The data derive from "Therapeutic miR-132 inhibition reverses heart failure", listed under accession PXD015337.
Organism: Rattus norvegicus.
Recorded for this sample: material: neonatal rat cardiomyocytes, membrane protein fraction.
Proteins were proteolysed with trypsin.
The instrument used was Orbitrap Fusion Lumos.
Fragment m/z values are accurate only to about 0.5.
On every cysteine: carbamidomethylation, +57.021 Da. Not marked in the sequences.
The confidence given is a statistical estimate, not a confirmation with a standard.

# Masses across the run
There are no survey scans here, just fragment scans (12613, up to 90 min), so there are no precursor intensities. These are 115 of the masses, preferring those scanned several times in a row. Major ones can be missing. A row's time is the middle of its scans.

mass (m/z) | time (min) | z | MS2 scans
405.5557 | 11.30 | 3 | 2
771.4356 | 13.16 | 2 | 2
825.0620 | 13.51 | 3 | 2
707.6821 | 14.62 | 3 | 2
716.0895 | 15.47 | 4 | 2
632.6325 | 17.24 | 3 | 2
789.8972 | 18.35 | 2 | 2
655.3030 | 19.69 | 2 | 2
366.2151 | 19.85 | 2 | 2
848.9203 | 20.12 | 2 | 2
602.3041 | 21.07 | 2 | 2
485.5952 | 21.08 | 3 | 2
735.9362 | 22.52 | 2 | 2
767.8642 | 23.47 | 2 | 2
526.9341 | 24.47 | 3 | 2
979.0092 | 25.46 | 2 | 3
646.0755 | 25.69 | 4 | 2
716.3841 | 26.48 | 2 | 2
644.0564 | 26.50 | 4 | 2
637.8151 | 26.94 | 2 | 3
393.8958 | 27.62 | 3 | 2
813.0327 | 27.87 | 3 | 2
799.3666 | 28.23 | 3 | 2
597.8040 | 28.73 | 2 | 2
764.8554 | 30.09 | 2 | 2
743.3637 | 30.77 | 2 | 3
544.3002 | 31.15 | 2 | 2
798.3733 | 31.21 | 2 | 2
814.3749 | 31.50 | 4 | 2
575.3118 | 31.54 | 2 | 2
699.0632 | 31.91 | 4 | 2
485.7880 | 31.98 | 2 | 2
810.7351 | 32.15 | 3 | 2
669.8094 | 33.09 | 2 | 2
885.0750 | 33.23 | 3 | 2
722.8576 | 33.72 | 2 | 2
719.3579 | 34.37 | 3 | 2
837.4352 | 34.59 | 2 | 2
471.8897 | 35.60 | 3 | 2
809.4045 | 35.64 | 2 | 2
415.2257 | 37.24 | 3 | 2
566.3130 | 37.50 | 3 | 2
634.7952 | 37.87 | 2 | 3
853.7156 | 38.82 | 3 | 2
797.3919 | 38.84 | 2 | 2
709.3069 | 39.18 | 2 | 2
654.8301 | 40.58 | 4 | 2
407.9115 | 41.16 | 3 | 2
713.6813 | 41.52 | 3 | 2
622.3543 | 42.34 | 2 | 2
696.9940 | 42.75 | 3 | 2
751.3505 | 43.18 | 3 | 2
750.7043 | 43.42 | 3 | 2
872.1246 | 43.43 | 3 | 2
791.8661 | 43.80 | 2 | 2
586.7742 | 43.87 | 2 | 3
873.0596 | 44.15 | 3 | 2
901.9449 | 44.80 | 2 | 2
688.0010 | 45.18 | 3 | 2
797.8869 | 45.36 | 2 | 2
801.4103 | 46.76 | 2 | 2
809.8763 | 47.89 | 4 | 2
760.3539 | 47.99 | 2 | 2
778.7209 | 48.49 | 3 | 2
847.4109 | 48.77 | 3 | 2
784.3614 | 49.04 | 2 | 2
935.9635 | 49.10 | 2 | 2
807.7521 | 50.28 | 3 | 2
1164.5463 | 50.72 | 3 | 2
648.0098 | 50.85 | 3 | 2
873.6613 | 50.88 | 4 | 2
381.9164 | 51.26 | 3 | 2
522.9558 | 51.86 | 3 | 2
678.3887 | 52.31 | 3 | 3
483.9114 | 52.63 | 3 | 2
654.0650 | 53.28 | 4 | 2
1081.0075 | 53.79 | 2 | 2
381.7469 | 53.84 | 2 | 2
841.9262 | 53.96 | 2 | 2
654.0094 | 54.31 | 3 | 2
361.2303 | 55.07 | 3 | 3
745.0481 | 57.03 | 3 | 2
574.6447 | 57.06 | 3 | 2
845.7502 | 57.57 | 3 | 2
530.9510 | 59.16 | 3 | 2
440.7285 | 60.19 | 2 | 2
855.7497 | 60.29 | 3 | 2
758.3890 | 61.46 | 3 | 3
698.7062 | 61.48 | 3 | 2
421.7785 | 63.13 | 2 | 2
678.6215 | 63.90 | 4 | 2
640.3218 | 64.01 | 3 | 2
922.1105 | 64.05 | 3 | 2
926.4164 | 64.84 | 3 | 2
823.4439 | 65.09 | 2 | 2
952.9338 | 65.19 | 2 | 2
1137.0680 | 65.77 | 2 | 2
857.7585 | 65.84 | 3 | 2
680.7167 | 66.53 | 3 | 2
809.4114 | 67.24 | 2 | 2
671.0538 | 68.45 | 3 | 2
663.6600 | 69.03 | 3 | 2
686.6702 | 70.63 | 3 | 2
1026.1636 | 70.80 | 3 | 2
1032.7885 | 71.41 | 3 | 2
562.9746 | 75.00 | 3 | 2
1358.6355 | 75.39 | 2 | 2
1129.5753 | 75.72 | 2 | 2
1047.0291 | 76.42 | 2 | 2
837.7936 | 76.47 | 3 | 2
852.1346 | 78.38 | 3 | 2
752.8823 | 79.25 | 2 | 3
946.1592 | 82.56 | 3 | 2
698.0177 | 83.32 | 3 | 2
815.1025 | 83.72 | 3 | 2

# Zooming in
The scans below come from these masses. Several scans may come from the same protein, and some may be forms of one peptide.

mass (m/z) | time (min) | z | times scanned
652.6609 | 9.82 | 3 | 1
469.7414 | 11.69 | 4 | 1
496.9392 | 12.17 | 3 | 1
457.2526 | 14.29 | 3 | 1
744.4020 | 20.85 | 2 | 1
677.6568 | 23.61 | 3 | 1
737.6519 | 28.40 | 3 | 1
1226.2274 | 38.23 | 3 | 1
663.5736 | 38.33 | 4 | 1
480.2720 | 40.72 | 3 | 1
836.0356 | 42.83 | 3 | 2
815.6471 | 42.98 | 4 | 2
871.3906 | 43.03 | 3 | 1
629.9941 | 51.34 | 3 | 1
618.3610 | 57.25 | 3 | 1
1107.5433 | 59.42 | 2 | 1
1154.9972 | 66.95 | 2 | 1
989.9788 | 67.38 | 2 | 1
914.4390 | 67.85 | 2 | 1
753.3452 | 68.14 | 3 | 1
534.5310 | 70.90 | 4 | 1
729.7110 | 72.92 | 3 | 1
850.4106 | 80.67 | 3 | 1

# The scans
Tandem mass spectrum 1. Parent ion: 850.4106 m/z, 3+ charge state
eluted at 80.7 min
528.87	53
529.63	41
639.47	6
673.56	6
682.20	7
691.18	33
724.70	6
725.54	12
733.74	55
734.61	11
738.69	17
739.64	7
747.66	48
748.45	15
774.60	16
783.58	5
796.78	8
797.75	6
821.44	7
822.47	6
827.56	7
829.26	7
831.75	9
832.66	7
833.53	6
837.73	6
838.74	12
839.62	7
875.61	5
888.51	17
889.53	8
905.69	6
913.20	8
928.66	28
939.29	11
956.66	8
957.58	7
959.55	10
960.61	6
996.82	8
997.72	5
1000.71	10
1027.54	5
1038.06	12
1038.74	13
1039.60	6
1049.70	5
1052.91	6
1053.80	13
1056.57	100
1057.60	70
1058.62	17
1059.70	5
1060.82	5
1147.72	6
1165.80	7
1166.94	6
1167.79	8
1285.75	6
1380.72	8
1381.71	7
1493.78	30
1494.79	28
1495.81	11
Top hit: SEDILDYGPFKDIPAYSQDTFK, 0.99
From: Dolichyl-diphosphooligosaccharide--protein glycosyltransferase subunit 1 (Rpn1, P07153)
Assignments: 725.54: y6; 888.51: y7; 959.55: y8; 1056.57: y9; 528.87: y9^2; 939.29: y16^2; 1380.72: b12; 691.18: b12^2; 1493.78: b13; 747.66: b13^2; 831.75: b15^2; 913.20: b16^2; 956.66: b17^2; 738.69: b13-H2O^2; 889.53: y7 13C; 960.61: y8 13C; 1057.60: y9 13C; 1381.71: b12 13C; 1494.79: b13 13C

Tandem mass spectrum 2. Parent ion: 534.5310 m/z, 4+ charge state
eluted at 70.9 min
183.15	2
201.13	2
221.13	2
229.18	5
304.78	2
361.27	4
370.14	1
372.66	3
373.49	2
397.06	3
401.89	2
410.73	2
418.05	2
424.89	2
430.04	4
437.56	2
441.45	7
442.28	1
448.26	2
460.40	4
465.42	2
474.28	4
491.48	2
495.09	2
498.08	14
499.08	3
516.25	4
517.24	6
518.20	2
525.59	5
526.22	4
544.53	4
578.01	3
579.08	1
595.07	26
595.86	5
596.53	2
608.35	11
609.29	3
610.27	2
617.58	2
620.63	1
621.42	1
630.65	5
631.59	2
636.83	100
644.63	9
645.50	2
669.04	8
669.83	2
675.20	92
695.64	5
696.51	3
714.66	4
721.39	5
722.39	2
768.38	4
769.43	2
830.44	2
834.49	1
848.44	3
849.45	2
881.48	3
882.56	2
Top hit: IDGDKDGFVTVDELKGWIK, 0.99
From: Calumenin (Calu, G3V6S3)
Assignments: 544.53: y9^2; 595.07: y10^2; 644.63: y11^2; 498.08: y13^3; 636.83: y17^3; 229.18: b2; 848.44: b8; 474.28: b9^2; 830.44: b8-H2O; 849.45: b8 13C

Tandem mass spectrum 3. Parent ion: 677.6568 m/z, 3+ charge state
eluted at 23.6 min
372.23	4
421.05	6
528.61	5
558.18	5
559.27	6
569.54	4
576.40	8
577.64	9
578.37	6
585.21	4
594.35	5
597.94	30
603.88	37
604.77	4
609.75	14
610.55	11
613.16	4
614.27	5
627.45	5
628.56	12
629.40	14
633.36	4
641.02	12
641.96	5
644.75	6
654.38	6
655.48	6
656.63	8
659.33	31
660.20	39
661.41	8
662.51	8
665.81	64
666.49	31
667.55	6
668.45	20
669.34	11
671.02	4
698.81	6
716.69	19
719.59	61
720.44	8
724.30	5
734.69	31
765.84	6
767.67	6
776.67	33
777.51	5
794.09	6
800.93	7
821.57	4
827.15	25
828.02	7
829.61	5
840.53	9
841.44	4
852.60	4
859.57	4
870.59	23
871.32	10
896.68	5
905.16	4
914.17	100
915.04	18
Top hit: GFSSTNPSVVSQPASSDAHR, 0.99
From: Disabled homolog 2 (Dab2, O88797)
Assignments: 585.21: y5; 840.53: y8; 577.64: y11^2; 627.45: y12^2; 719.59: y14^2; 776.67: y15^2; 827.15: y16^2; 870.59: y17^2; 914.17: y18^2; 609.75: y18^3; 594.35: b6; 841.44: y8 13C

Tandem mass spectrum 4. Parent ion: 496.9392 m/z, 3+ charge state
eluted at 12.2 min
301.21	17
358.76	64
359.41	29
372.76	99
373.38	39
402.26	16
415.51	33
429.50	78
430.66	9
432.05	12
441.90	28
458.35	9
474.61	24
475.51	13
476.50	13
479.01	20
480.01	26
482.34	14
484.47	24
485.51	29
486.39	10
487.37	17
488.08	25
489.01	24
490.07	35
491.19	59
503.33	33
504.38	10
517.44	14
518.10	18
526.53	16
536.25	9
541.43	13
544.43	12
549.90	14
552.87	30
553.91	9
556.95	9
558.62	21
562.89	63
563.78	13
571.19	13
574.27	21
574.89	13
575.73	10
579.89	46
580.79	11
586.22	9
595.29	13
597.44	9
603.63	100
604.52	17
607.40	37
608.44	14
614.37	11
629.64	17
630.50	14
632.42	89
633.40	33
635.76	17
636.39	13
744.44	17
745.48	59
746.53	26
Top hit: GRQPPAHLETAVGR, 0.99
From: Small ribosomal subunit protein mS31 (Mrps31, B0BN56)
Assignments: 402.26: y4; 503.33: y5; 632.42: y6; 745.48: y7; 373.38: y7^2; 441.90: y8^2; 536.25: b5; 607.40: b6; 744.44: b7; 372.76: b7^2; 429.50: b8^2; 544.43: b10^2; 579.89: b11^2; 629.64: b12^2 or y12-H2O^2; 491.19: precursor-H2O^3; 504.38: y5 13C; 608.44: b6 13C; 633.40: y6 13C; 746.53: y7 13C

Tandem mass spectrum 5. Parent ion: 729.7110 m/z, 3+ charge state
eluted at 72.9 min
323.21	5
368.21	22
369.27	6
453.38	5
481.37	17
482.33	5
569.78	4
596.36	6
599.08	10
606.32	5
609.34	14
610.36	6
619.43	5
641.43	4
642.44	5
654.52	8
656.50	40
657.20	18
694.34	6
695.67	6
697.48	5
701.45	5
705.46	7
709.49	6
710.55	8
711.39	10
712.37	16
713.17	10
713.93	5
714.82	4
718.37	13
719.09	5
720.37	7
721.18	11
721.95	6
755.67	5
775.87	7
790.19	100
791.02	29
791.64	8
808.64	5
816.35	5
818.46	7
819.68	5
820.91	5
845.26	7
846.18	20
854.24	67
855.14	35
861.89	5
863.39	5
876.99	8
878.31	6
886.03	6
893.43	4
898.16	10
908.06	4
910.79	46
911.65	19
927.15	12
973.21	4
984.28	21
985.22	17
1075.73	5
Top hit: GYFIQPTVFGDVKDGMTIAK, 0.90
From: Aldehyde dehydrogenase, mitochondrial (Aldh2, P11884)
Assignments: 863.39: y8; 641.43: y12^2; 790.19: y15^2; 854.24: y16^2; 910.79: y17^2; 984.28: y18^2; 656.50: y18^3; 368.21: b3; 481.37: b4; 609.34: b5; 369.27: b3 13C; 482.33: b4 13C; 610.36: b5 13C

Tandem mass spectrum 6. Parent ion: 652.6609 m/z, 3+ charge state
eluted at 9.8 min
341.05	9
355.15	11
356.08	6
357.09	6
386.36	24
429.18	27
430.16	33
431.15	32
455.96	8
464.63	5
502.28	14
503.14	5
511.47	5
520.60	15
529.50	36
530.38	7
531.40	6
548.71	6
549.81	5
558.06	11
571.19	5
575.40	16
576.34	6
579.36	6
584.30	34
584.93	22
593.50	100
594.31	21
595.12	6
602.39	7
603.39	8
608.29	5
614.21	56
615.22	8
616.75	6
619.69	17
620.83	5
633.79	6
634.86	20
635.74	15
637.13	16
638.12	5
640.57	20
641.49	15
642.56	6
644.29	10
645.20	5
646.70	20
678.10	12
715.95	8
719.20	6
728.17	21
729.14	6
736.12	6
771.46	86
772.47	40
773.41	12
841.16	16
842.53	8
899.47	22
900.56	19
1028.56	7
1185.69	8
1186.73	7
Top hit: RKESTPGTAEGAPATPEEK, 0.99
From: Small muscular protein (Smpx, Q925F0)
Assignments: 502.28: y4; 603.39: y5; 771.46: y7; 842.53: y8; 899.47: y9; 1028.56: y10; 678.10: y14^2; 602.39: b5; 429.18: b8^2; 529.50: b10^2; 558.06: b11^2; 1185.69: b12; 593.50: b12^2; 841.16: b17^2; 455.96: b9-H2O^2; 386.36: y7^2 or a3; 584.30: b5-H2O or b12-H2O^2; 728.17: b15^2 or y15^2; 646.70: precursor-H2O^3; 503.14: y4 13C; 772.47: y7 13C; 1186.73: b12 13C

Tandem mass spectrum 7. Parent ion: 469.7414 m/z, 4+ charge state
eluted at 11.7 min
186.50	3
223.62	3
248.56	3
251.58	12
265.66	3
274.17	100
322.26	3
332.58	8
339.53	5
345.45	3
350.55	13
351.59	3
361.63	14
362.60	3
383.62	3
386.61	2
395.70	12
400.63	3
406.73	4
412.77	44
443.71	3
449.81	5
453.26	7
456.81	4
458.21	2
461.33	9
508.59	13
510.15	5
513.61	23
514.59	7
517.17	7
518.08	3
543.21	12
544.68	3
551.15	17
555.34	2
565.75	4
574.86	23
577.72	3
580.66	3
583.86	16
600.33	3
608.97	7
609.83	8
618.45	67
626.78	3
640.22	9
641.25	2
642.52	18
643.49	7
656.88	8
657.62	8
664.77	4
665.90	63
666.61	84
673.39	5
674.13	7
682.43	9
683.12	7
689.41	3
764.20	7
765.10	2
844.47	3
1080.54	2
Top hit: HLVYESDQDKDGKLTK, 0.99
From: Calumenin (Calu, G3V6S3)
Assignments: 248.56: y2; 361.63: y3; 274.17: y5^2; 395.70: y7^2; 517.17: y9^2; 682.43: y12^2; 764.20: y13^2; 251.58: b2; 350.55: b3; 513.61: b4; 642.52: b5; 544.68: b9^2; 665.90: b11^2; 332.58: b3-H2O; 351.59: b3 13C; 362.60: y3 13C; 514.59: b4 13C; 643.49: b5 13C

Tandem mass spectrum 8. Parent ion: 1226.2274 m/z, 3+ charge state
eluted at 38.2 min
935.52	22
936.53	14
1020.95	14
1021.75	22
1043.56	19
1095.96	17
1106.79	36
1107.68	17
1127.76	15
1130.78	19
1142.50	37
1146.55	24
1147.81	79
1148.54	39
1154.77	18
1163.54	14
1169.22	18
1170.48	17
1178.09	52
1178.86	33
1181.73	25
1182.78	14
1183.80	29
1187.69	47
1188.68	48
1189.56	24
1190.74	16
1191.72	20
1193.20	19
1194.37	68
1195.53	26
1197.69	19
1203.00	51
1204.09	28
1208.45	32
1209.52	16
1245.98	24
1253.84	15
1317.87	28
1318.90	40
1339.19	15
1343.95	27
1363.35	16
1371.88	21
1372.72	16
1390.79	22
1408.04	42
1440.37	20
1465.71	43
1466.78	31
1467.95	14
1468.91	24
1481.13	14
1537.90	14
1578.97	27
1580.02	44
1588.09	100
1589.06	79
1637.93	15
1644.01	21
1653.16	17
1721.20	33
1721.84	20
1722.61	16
Top hit: VHHEPQLSDKVHNDAQNFDYDHDAFLGAEEAK, 0.90
From: Calumenin (Calu, G3V6S3)
Assignments: 935.52: y9; 1187.69: y11; 1465.71: y13; 1253.84: y22^2; 1317.87: y23^2; 1588.09: y28^2; 1721.20: y30^2; 1147.81: y30^3; 1043.56: b9; 1106.79: b19^2; 1245.98: b21^2; 1371.88: b23^2; 1481.13: b25^2; 1390.79: b12-NH3; 936.53: y9 13C; 1466.78: y13 13C

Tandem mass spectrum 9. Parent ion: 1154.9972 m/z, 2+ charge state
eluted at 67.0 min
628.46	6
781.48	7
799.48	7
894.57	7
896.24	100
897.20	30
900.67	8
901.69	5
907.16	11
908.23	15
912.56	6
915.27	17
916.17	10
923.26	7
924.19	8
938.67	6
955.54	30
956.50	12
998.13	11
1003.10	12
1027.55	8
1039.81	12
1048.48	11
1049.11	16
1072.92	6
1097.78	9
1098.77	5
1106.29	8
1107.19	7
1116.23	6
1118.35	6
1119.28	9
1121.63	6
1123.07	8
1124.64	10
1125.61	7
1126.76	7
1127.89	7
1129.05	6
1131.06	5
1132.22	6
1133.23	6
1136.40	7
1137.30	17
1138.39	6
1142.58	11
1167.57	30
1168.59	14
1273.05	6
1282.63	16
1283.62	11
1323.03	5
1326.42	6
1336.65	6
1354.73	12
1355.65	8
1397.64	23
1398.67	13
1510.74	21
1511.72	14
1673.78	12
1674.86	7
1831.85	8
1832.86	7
Top hit: NVTYGTYLDDPDPDDGFNYK, 0.99
From: a variant or close relative of Calumenin (Calu, G3V6S3)
Assignments: 628.46: y5; 955.54: y8; 1167.57: y10; 1282.63: y11; 1397.64: y12; 1510.74: y13; 1673.78: y14; 1831.85: y16; 998.13: y17^2; 1048.48: y18^2; 799.48: b7; 912.56: b8; 1027.55: b9; 1142.58: b10; 1354.73: b12; 781.48: b7-H2O; 894.57: b8-H2O; 1124.64: b10-H2O; 1336.65: b12-H2O; 956.50: y8 13C; 1168.59: y10 13C; 1283.62: y11 13C; 1355.65: b12 13C; 1398.67: y12 13C; 1511.72: y13 13C; 1674.86: y14 13C; 1832.86: y16 13C

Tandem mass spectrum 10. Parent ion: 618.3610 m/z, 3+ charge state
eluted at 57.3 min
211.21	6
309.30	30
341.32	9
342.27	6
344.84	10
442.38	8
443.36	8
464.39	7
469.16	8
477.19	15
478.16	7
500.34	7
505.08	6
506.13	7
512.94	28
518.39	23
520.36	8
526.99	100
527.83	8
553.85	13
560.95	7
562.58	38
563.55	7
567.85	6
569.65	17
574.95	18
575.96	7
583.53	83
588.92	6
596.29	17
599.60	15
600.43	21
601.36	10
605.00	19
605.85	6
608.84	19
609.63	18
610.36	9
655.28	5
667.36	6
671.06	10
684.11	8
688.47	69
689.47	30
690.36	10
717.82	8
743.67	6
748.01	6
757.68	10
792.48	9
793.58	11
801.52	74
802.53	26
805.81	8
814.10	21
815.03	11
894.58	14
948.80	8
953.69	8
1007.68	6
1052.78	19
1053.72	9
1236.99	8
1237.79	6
Top hit: LLIEQNKNVIAPLMTR, 0.99
From: Procollagen-lysine,2-oxoglutarate 5-dioxygenase 1 (Plod1, Q63321)
Assignments: 520.36: y4; 309.30: y5^2; 688.47: y6; 344.84: y6^2; 801.52: y7; 757.68: y13^2; 814.10: y14^2; 953.69: b8; 477.19: b8^2; 1052.78: b9; 526.99: b9^2; 583.53: b10^2; 1236.99: b11; 667.36: b12^2; 600.43: y5-NH3; 684.11: y12-H2O^2; 601.36: y5-NH3 13C; 689.47: y6 13C; 802.53: y7 13C; 1053.72: b9 13C; 1237.79: b11 13C

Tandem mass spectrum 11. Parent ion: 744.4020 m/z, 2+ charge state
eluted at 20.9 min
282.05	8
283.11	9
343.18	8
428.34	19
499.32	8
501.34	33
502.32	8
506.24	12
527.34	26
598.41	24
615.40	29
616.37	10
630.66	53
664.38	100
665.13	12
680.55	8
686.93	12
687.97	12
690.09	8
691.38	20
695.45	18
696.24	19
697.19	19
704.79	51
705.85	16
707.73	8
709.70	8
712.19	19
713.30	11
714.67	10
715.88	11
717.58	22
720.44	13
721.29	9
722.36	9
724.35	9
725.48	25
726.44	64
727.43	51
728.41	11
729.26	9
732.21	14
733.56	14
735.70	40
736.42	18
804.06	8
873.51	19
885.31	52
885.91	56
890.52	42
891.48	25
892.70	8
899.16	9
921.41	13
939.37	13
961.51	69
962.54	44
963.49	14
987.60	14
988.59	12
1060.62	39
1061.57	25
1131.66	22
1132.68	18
Top hit: IDKAVAFQNPQTR, 0.99
From: Cytochrome b-c1 complex subunit 2, mitochondrial (Uqcrc2, P32551)
Assignments: 501.34: y4; 615.40: y5; 890.52: y7; 961.51: y8; 1060.62: y9; 1131.66: y10; 630.66: y11^2; 687.97: y12^2; 428.34: b4; 527.34: b5; 598.41: b6; 873.51: b8; 987.60: b9; 726.44: y6-NH3; 499.32: a5; 735.70: precursor-H2O^2; 502.32: y4 13C; 616.37: y5 13C; 891.48: y7 13C; 962.54: y8 13C; 1061.57: y9 13C; 1132.68: y10 13C

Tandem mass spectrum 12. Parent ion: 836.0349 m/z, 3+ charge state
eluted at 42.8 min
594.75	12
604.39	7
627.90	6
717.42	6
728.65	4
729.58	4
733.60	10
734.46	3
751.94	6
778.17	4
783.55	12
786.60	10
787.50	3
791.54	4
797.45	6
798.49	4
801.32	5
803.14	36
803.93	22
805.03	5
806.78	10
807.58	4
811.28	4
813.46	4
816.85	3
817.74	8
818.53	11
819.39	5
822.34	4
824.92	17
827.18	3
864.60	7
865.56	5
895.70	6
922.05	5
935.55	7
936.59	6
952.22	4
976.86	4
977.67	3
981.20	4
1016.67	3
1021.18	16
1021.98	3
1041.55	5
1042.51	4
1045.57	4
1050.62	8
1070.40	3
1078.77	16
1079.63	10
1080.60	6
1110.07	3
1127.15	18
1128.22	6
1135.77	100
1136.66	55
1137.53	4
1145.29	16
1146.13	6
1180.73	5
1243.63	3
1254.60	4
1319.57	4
Compared with scan 8, the neutral mass is about 1170.58 Da lighter. The peaks in common include scan 8's y9. Moved by the same mass, divided by the ion's charge: that scan's b23^2 to 786.60 (b13^2 here), y30^2 to 1135.77 (y20^2 here).
Top hit: VHNDAQNFDYDHDAFLGAEEAK, 0.99
From: Calumenin (Calu, G3V6S3)
Assignments: 604.39: y6; 717.42: y7; 935.55: y9; 1050.62: y10; 594.75: y11^2; 733.60: y13^2; 1021.18: y18^2; 1078.77: y19^2; 1135.77: y20^2; 803.14: y21^3; 1041.55: b9; 1319.57: b11; 786.60: b13^2; 1145.29: b20^2; 1042.51: b9 13C

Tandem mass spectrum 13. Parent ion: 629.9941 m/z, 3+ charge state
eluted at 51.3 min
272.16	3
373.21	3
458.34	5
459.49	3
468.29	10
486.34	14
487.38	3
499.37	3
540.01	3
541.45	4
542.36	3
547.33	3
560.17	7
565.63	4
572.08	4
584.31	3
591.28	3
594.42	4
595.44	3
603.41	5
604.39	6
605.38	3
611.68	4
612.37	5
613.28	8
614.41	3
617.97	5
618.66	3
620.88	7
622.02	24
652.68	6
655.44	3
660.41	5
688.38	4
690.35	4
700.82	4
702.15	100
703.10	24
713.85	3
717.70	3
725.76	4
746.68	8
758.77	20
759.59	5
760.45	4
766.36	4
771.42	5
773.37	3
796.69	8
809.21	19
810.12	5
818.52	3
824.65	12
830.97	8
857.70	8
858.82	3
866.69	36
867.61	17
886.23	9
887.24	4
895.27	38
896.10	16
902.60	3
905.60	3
Top hit: WLLAEMLGDLTDNQLR, 0.40
From: Eukaryotic translation initiation factor 3 subunit K (Eif3k, A0A8I6AIB7), if the peptide is right
Assignments: 746.68: y6; 857.70: b7 or b15^2

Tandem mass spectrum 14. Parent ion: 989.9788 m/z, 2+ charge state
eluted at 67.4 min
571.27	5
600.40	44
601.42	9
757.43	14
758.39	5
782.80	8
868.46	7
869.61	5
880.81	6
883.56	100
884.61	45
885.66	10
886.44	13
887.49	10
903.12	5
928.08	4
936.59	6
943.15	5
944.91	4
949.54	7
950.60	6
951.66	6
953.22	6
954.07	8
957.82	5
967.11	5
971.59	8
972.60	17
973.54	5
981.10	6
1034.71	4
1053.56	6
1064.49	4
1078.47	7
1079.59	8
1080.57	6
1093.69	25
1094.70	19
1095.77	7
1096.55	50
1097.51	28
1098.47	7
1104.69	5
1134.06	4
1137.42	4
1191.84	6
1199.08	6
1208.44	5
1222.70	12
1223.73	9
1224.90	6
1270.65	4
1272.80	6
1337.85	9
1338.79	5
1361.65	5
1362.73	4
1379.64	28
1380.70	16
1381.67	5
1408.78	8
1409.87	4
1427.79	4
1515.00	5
Top hit: SPEQEADEPIPWPSIQR, 0.90
From: Torsin-3A (Tor3a, Q5M936)
Assignments: 600.40: y5; 883.56: y7; 1093.69: y9; 1222.70: y10; 1337.85: y11; 1408.78: y12; 571.27: b5; 757.43: b7; 886.44: b8; 1096.55: b10; 1379.64: b12; 868.46: b8-H2O; 1078.47: b10-H2O; 1079.59: b10-NH3; 1361.65: b12-H2O; 981.10: precursor-H2O^2; 601.42: y5 13C; 758.39: b7 13C; 884.61: y7 13C; 1080.57: b10-NH3 13C; 1094.70: y9 13C; 1097.51: b10 13C; 1223.73: y10 13C; 1338.79: y11 13C; 1380.70: b12 13C; 1409.87: y12 13C

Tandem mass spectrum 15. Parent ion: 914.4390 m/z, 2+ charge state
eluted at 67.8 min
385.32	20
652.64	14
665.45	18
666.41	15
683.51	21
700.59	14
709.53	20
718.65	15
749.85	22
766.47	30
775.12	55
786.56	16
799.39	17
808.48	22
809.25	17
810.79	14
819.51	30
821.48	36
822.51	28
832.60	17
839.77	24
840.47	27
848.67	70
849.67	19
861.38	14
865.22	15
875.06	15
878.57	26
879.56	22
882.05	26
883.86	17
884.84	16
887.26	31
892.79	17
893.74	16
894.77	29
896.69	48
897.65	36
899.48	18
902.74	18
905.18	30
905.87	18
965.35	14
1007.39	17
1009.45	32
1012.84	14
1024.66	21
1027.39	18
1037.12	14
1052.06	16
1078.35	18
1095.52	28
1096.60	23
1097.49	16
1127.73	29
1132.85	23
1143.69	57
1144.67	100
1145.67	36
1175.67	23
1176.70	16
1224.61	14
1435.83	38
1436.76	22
Top hit: HIAQMANQDPESILFN, 0.90
From: H(+)/Cl(-) exchange transporter 5 (Clcn5, P51796)
Assignments: 819.51: y7; 766.47: b7; 1009.45: b9; 1435.83: b13; 775.12: b14^2; 848.67: b15^2; 905.18: precursor-H2O^2; 1436.76: b13 13C

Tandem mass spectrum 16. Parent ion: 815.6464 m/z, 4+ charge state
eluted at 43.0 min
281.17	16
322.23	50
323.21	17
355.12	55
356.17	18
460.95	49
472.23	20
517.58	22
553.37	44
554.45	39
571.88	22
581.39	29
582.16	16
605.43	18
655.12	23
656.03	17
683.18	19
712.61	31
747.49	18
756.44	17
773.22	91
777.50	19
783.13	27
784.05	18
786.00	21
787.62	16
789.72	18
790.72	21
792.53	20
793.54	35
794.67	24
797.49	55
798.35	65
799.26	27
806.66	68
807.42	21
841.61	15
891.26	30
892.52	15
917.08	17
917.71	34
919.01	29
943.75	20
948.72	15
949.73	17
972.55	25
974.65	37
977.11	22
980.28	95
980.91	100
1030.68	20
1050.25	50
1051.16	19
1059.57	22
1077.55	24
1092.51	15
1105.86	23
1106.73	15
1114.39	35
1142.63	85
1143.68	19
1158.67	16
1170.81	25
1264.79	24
Top hit: VSSRPQHQIQFDEEVDSSLSQEKPADFR, 0.99
From: Small ribosomal subunit protein mS31 (Mrps31, B0BN56)
Assignments: 322.23: y2; 605.43: y5; 1077.55: y9; 919.01: y16^2; 1050.25: y18^2; 1114.39: y19^2; 1170.81: y20^2; 792.53: b7; 460.95: b8^2; 517.58: b9^2; 581.39: b10^2; 712.61: b12^2; 841.61: b14^2; 891.26: b15^2; 948.72: b16^2; 1092.51: b19^2; 980.28: b26^3; 972.55: y8-H2O; 1059.57: y9-H2O; 892.52: a8; 655.12: b11^2 or b6

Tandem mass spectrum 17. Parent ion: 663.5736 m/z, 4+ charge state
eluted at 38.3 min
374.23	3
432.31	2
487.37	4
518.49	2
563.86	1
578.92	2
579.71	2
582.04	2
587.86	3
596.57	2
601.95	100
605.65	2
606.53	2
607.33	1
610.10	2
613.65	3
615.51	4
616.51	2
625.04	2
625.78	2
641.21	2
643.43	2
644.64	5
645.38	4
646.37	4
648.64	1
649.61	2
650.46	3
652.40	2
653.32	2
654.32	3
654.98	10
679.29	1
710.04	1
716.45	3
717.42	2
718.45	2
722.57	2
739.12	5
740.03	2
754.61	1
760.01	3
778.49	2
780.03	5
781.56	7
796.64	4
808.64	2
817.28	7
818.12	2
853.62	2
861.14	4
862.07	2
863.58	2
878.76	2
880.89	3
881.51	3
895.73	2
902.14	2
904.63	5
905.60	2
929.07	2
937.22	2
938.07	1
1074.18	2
Top hit: QDKPINFSEDTRPSPCYQLAQR picked at isotope +1, 0.90
Assignments: 374.23: y3; 487.37: y4; 615.51: y5; 739.12: y12^2; 796.64: y13^2; 861.14: y14^2; 904.63: y15^2; 808.64: b14^2; 937.22: b16^2; 616.51: y5 13C

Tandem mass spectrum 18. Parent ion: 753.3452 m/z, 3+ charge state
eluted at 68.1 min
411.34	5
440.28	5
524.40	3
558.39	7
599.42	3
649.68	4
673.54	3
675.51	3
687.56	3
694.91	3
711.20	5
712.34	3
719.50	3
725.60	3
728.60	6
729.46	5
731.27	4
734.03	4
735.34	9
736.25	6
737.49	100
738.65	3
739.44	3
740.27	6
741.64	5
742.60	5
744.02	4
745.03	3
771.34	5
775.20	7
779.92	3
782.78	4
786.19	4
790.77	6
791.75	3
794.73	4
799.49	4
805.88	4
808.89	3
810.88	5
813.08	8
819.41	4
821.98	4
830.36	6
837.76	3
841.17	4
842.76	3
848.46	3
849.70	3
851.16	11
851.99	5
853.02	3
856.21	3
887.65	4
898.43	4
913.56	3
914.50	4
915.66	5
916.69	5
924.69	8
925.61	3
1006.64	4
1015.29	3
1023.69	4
Top hit: LVAEWEGQDNDSDQLFYTK, 0.99
From: Procollagen-lysine,2-oxoglutarate 5-dioxygenase 1 (Plod1, Q63321)
Assignments: 411.34: y3; 558.39: y4; 799.49: y6; 737.49: y12^2; 599.42: b5; 913.56: b8; 851.16: b15^2

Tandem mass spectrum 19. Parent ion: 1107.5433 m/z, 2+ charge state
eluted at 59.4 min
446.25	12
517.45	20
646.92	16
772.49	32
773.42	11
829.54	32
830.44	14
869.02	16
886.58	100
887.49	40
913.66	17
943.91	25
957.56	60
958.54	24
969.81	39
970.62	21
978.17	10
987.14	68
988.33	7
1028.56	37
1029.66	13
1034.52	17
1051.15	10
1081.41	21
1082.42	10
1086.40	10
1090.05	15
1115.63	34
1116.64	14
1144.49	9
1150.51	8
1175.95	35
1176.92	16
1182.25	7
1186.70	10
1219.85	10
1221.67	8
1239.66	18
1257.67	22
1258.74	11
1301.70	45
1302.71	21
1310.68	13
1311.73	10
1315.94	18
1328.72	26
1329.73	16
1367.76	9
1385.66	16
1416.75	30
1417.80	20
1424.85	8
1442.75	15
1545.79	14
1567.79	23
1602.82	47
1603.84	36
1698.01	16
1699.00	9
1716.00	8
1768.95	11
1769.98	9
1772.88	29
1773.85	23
Top hit: IQSLGLGEDWSAAGGPSAAGGGQK, 0.99
From: Procollagen-lysine,2-oxoglutarate 5-dioxygenase 1 (Plod1, Q63321)
Assignments: 446.25: y5; 517.45: y6; 772.49: y9; 829.54: y10; 886.58: y11; 957.56: y12; 1028.56: y13; 1115.63: y14; 1301.70: y15; 1416.75: y16; 1545.79: y17; 1602.82: y18; 1716.00: y19; 1772.88: y20; 987.14: y22^2; 1051.15: y23^2; 913.66: b9; 1186.70: b11; 1257.67: b12; 1328.72: b13; 1385.66: b14; 1442.75: b15; 1768.95: b19; 978.17: y22-H2O^2; 1239.66: b12-H2O; 1310.68: b13-H2O; 1367.76: b14-H2O; 1424.85: b15-H2O; 773.42: y9 13C; 830.44: y10 13C; 887.49: y11 13C; 958.54: y12 13C; 1029.66: y13 13C; 1116.64: y14 13C; 1258.74: b12 13C; 1302.71: y15 13C; 1329.73: b13 13C; 1417.80: y16 13C; 1603.84: y18 13C; 1769.98: b19 13C; 1773.85: y20 13C

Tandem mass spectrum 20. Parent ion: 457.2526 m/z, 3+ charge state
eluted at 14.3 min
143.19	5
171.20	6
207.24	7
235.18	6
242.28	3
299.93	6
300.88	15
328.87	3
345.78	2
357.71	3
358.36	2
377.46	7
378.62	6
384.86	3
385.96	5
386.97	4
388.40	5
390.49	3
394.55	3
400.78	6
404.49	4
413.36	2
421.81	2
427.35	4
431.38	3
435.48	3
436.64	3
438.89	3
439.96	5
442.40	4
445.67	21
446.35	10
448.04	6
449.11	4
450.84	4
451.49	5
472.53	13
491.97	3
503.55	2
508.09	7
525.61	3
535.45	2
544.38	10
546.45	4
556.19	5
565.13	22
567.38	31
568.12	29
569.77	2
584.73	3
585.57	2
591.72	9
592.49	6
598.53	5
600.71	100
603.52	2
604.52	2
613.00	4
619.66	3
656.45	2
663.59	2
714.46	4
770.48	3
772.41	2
Top hit: GIANATKNPDAIGK, 0.99
From: NADH dehydrogenase [ubiquinone] 1 alpha subcomplex subunit 9, mitochondrial (Ndufa9, Q5BK63)
Assignments: 388.40: y4; 300.88: y6^2; 714.46: y7; 472.53: y9^2; 565.13: y11^2; 600.71: y12^2; 171.20: b2; 242.28: b3; 427.35: b5; 656.45: b7; 770.48: b8; 591.72: y12-H2O^2; 143.19: a2

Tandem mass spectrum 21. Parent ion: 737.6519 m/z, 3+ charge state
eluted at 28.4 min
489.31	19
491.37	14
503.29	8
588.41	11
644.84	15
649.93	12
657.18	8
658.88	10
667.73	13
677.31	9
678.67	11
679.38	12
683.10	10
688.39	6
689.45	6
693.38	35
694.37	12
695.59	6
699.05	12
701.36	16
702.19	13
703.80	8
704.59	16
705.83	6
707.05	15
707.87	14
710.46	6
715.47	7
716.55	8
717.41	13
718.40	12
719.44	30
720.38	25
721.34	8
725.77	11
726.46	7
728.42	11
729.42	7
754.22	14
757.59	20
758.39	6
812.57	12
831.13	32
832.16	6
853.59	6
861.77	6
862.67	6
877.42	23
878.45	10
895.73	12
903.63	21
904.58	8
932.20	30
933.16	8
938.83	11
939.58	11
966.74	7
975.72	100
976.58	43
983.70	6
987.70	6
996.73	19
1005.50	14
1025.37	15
Top hit: TCSGPSNKDCVQCEVGWAR, 0.99
From: Protein disulfide isomerase Creld2 (Creld2, Q4G063)
Assignments: 489.31: y4; 588.41: y5; 717.41: y6; 877.42: y7; 1005.50: y8; 903.63: y15^2; 932.20: y16^2; 975.72: y17^2; 667.73: b12^2; 812.57: b14^2; 878.45: y7 13C

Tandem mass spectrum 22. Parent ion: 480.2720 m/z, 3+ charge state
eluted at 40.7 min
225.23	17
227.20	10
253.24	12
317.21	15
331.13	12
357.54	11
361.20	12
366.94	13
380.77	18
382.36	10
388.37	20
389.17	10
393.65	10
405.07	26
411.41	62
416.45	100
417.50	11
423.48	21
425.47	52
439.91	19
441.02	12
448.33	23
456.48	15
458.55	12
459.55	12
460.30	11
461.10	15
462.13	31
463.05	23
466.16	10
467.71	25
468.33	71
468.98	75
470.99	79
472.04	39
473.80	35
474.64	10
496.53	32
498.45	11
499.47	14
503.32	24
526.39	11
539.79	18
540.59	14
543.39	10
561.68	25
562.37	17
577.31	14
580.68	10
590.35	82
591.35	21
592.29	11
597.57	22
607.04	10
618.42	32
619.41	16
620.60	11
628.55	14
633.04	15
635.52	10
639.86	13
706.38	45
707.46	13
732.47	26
Top hit: HLVILSSVSDAAAR, 0.99
From: Alpha-mannosidase (Man2b1, F7FG85)
Assignments: 317.21: y3; 388.37: y4; 503.32: y5; 590.35: y6; 425.47: b8^2; 468.98: b9^2; 526.39: b10^2; 597.57: b12^2; 633.04: b13^2; 591.35: y6 13C

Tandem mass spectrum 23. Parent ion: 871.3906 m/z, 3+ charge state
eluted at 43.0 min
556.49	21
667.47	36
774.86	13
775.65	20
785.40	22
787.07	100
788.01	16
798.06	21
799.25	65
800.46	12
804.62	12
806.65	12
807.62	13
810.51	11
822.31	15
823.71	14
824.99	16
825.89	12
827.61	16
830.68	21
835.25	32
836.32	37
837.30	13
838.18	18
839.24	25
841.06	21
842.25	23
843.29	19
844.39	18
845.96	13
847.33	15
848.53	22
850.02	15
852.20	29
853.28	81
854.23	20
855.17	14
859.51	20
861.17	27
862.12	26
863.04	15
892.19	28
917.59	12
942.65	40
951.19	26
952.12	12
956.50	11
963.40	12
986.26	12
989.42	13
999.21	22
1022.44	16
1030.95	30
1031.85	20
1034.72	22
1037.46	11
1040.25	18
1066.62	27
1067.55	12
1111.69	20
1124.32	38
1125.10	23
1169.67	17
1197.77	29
Top hit: FAFDACNDVPAAPKESSASEGADQK, 0.99
From: Scaffold attachment factor B1 (Safb, O88453)
Assignments: 667.47: y13^2; 787.07: y16^2; 836.32: y17^2; 951.19: y19^2; 1030.95: y20^2; 1066.62: y21^2; 1124.32: y22^2; 1197.77: y23^2; 861.17: b16^2; 1169.67: b23^2

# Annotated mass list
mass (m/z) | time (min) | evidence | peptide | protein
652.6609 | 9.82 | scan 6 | RKESTPGTAEGAPATPEEK | Smpx
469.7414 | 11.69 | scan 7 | HLVYESDQDKDGKLTK | Calu
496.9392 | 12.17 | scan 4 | GRQPPAHLETAVGR | Mrps31
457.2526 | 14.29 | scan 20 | GIANATKNPDAIGK | Ndufa9
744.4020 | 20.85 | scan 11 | IDKAVAFQNPQTR | Uqcrc2
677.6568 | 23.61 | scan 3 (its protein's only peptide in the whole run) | GFSSTNPSVVSQPASSDAHR | Dab2 (rests on one peptide)
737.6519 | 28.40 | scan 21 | TCSGPSNKDCVQCEVGWAR | Creld2
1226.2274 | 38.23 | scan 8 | VHHEPQLSDKVHNDAQNFDYDHDAFLGAEEAK | Calu
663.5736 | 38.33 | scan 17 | QDKPINFSEDTRPSPCYQLAQR picked at isotope +1 | -
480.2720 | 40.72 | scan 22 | HLVILSSVSDAAAR | Man2b1
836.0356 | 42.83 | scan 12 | VHNDAQNFDYDHDAFLGAEEAK | Calu
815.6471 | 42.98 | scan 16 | VSSRPQHQIQFDEEVDSSLSQEKPADFR | Mrps31
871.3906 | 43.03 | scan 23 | FAFDACNDVPAAPKESSASEGADQK | Safb
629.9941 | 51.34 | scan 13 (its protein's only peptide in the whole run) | WLLAEMLGDLTDNQLR (only a guess) | Eif3k, if the peptide is right (rests on one peptide)
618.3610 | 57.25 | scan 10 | LLIEQNKNVIAPLMTR | Plod1
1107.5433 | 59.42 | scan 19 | IQSLGLGEDWSAAGGPSAAGGGQK | Plod1
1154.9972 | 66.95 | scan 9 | NVTYGTYLDDPDPDDGFNYK | a variant or close relative of Calu
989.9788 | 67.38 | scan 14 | SPEQEADEPIPWPSIQR | Tor3a
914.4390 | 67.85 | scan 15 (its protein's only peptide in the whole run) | HIAQMANQDPESILFN | Clcn5 (rests on one peptide)
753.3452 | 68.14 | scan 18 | LVAEWEGQDNDSDQLFYTK | Plod1
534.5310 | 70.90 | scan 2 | IDGDKDGFVTVDELKGWIK | Calu
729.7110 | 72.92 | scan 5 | GYFIQPTVFGDVKDGMTIAK | Aldh2
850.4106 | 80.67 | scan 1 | SEDILDYGPFKDIPAYSQDTFK | Rpn1

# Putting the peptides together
- Scans 2, 7, 8, 9 and 12: 5 peptides of Calumenin (Calu, G3V6S3) or of its close relatives.
- Scans 4 and 16: 2 peptides of Small ribosomal subunit protein mS31 (Mrps31, B0BN56). These scans cover residues 113-126 and 209-236 of its 387 residues.
- Scans 10, 18 and 19: 3 peptides of Procollagen-lysine,2-oxoglutarate 5-dioxygenase 1 (Plod1, Q63321). These scans cover residues 55-78, 168-186 and 396-411 of its 728 residues.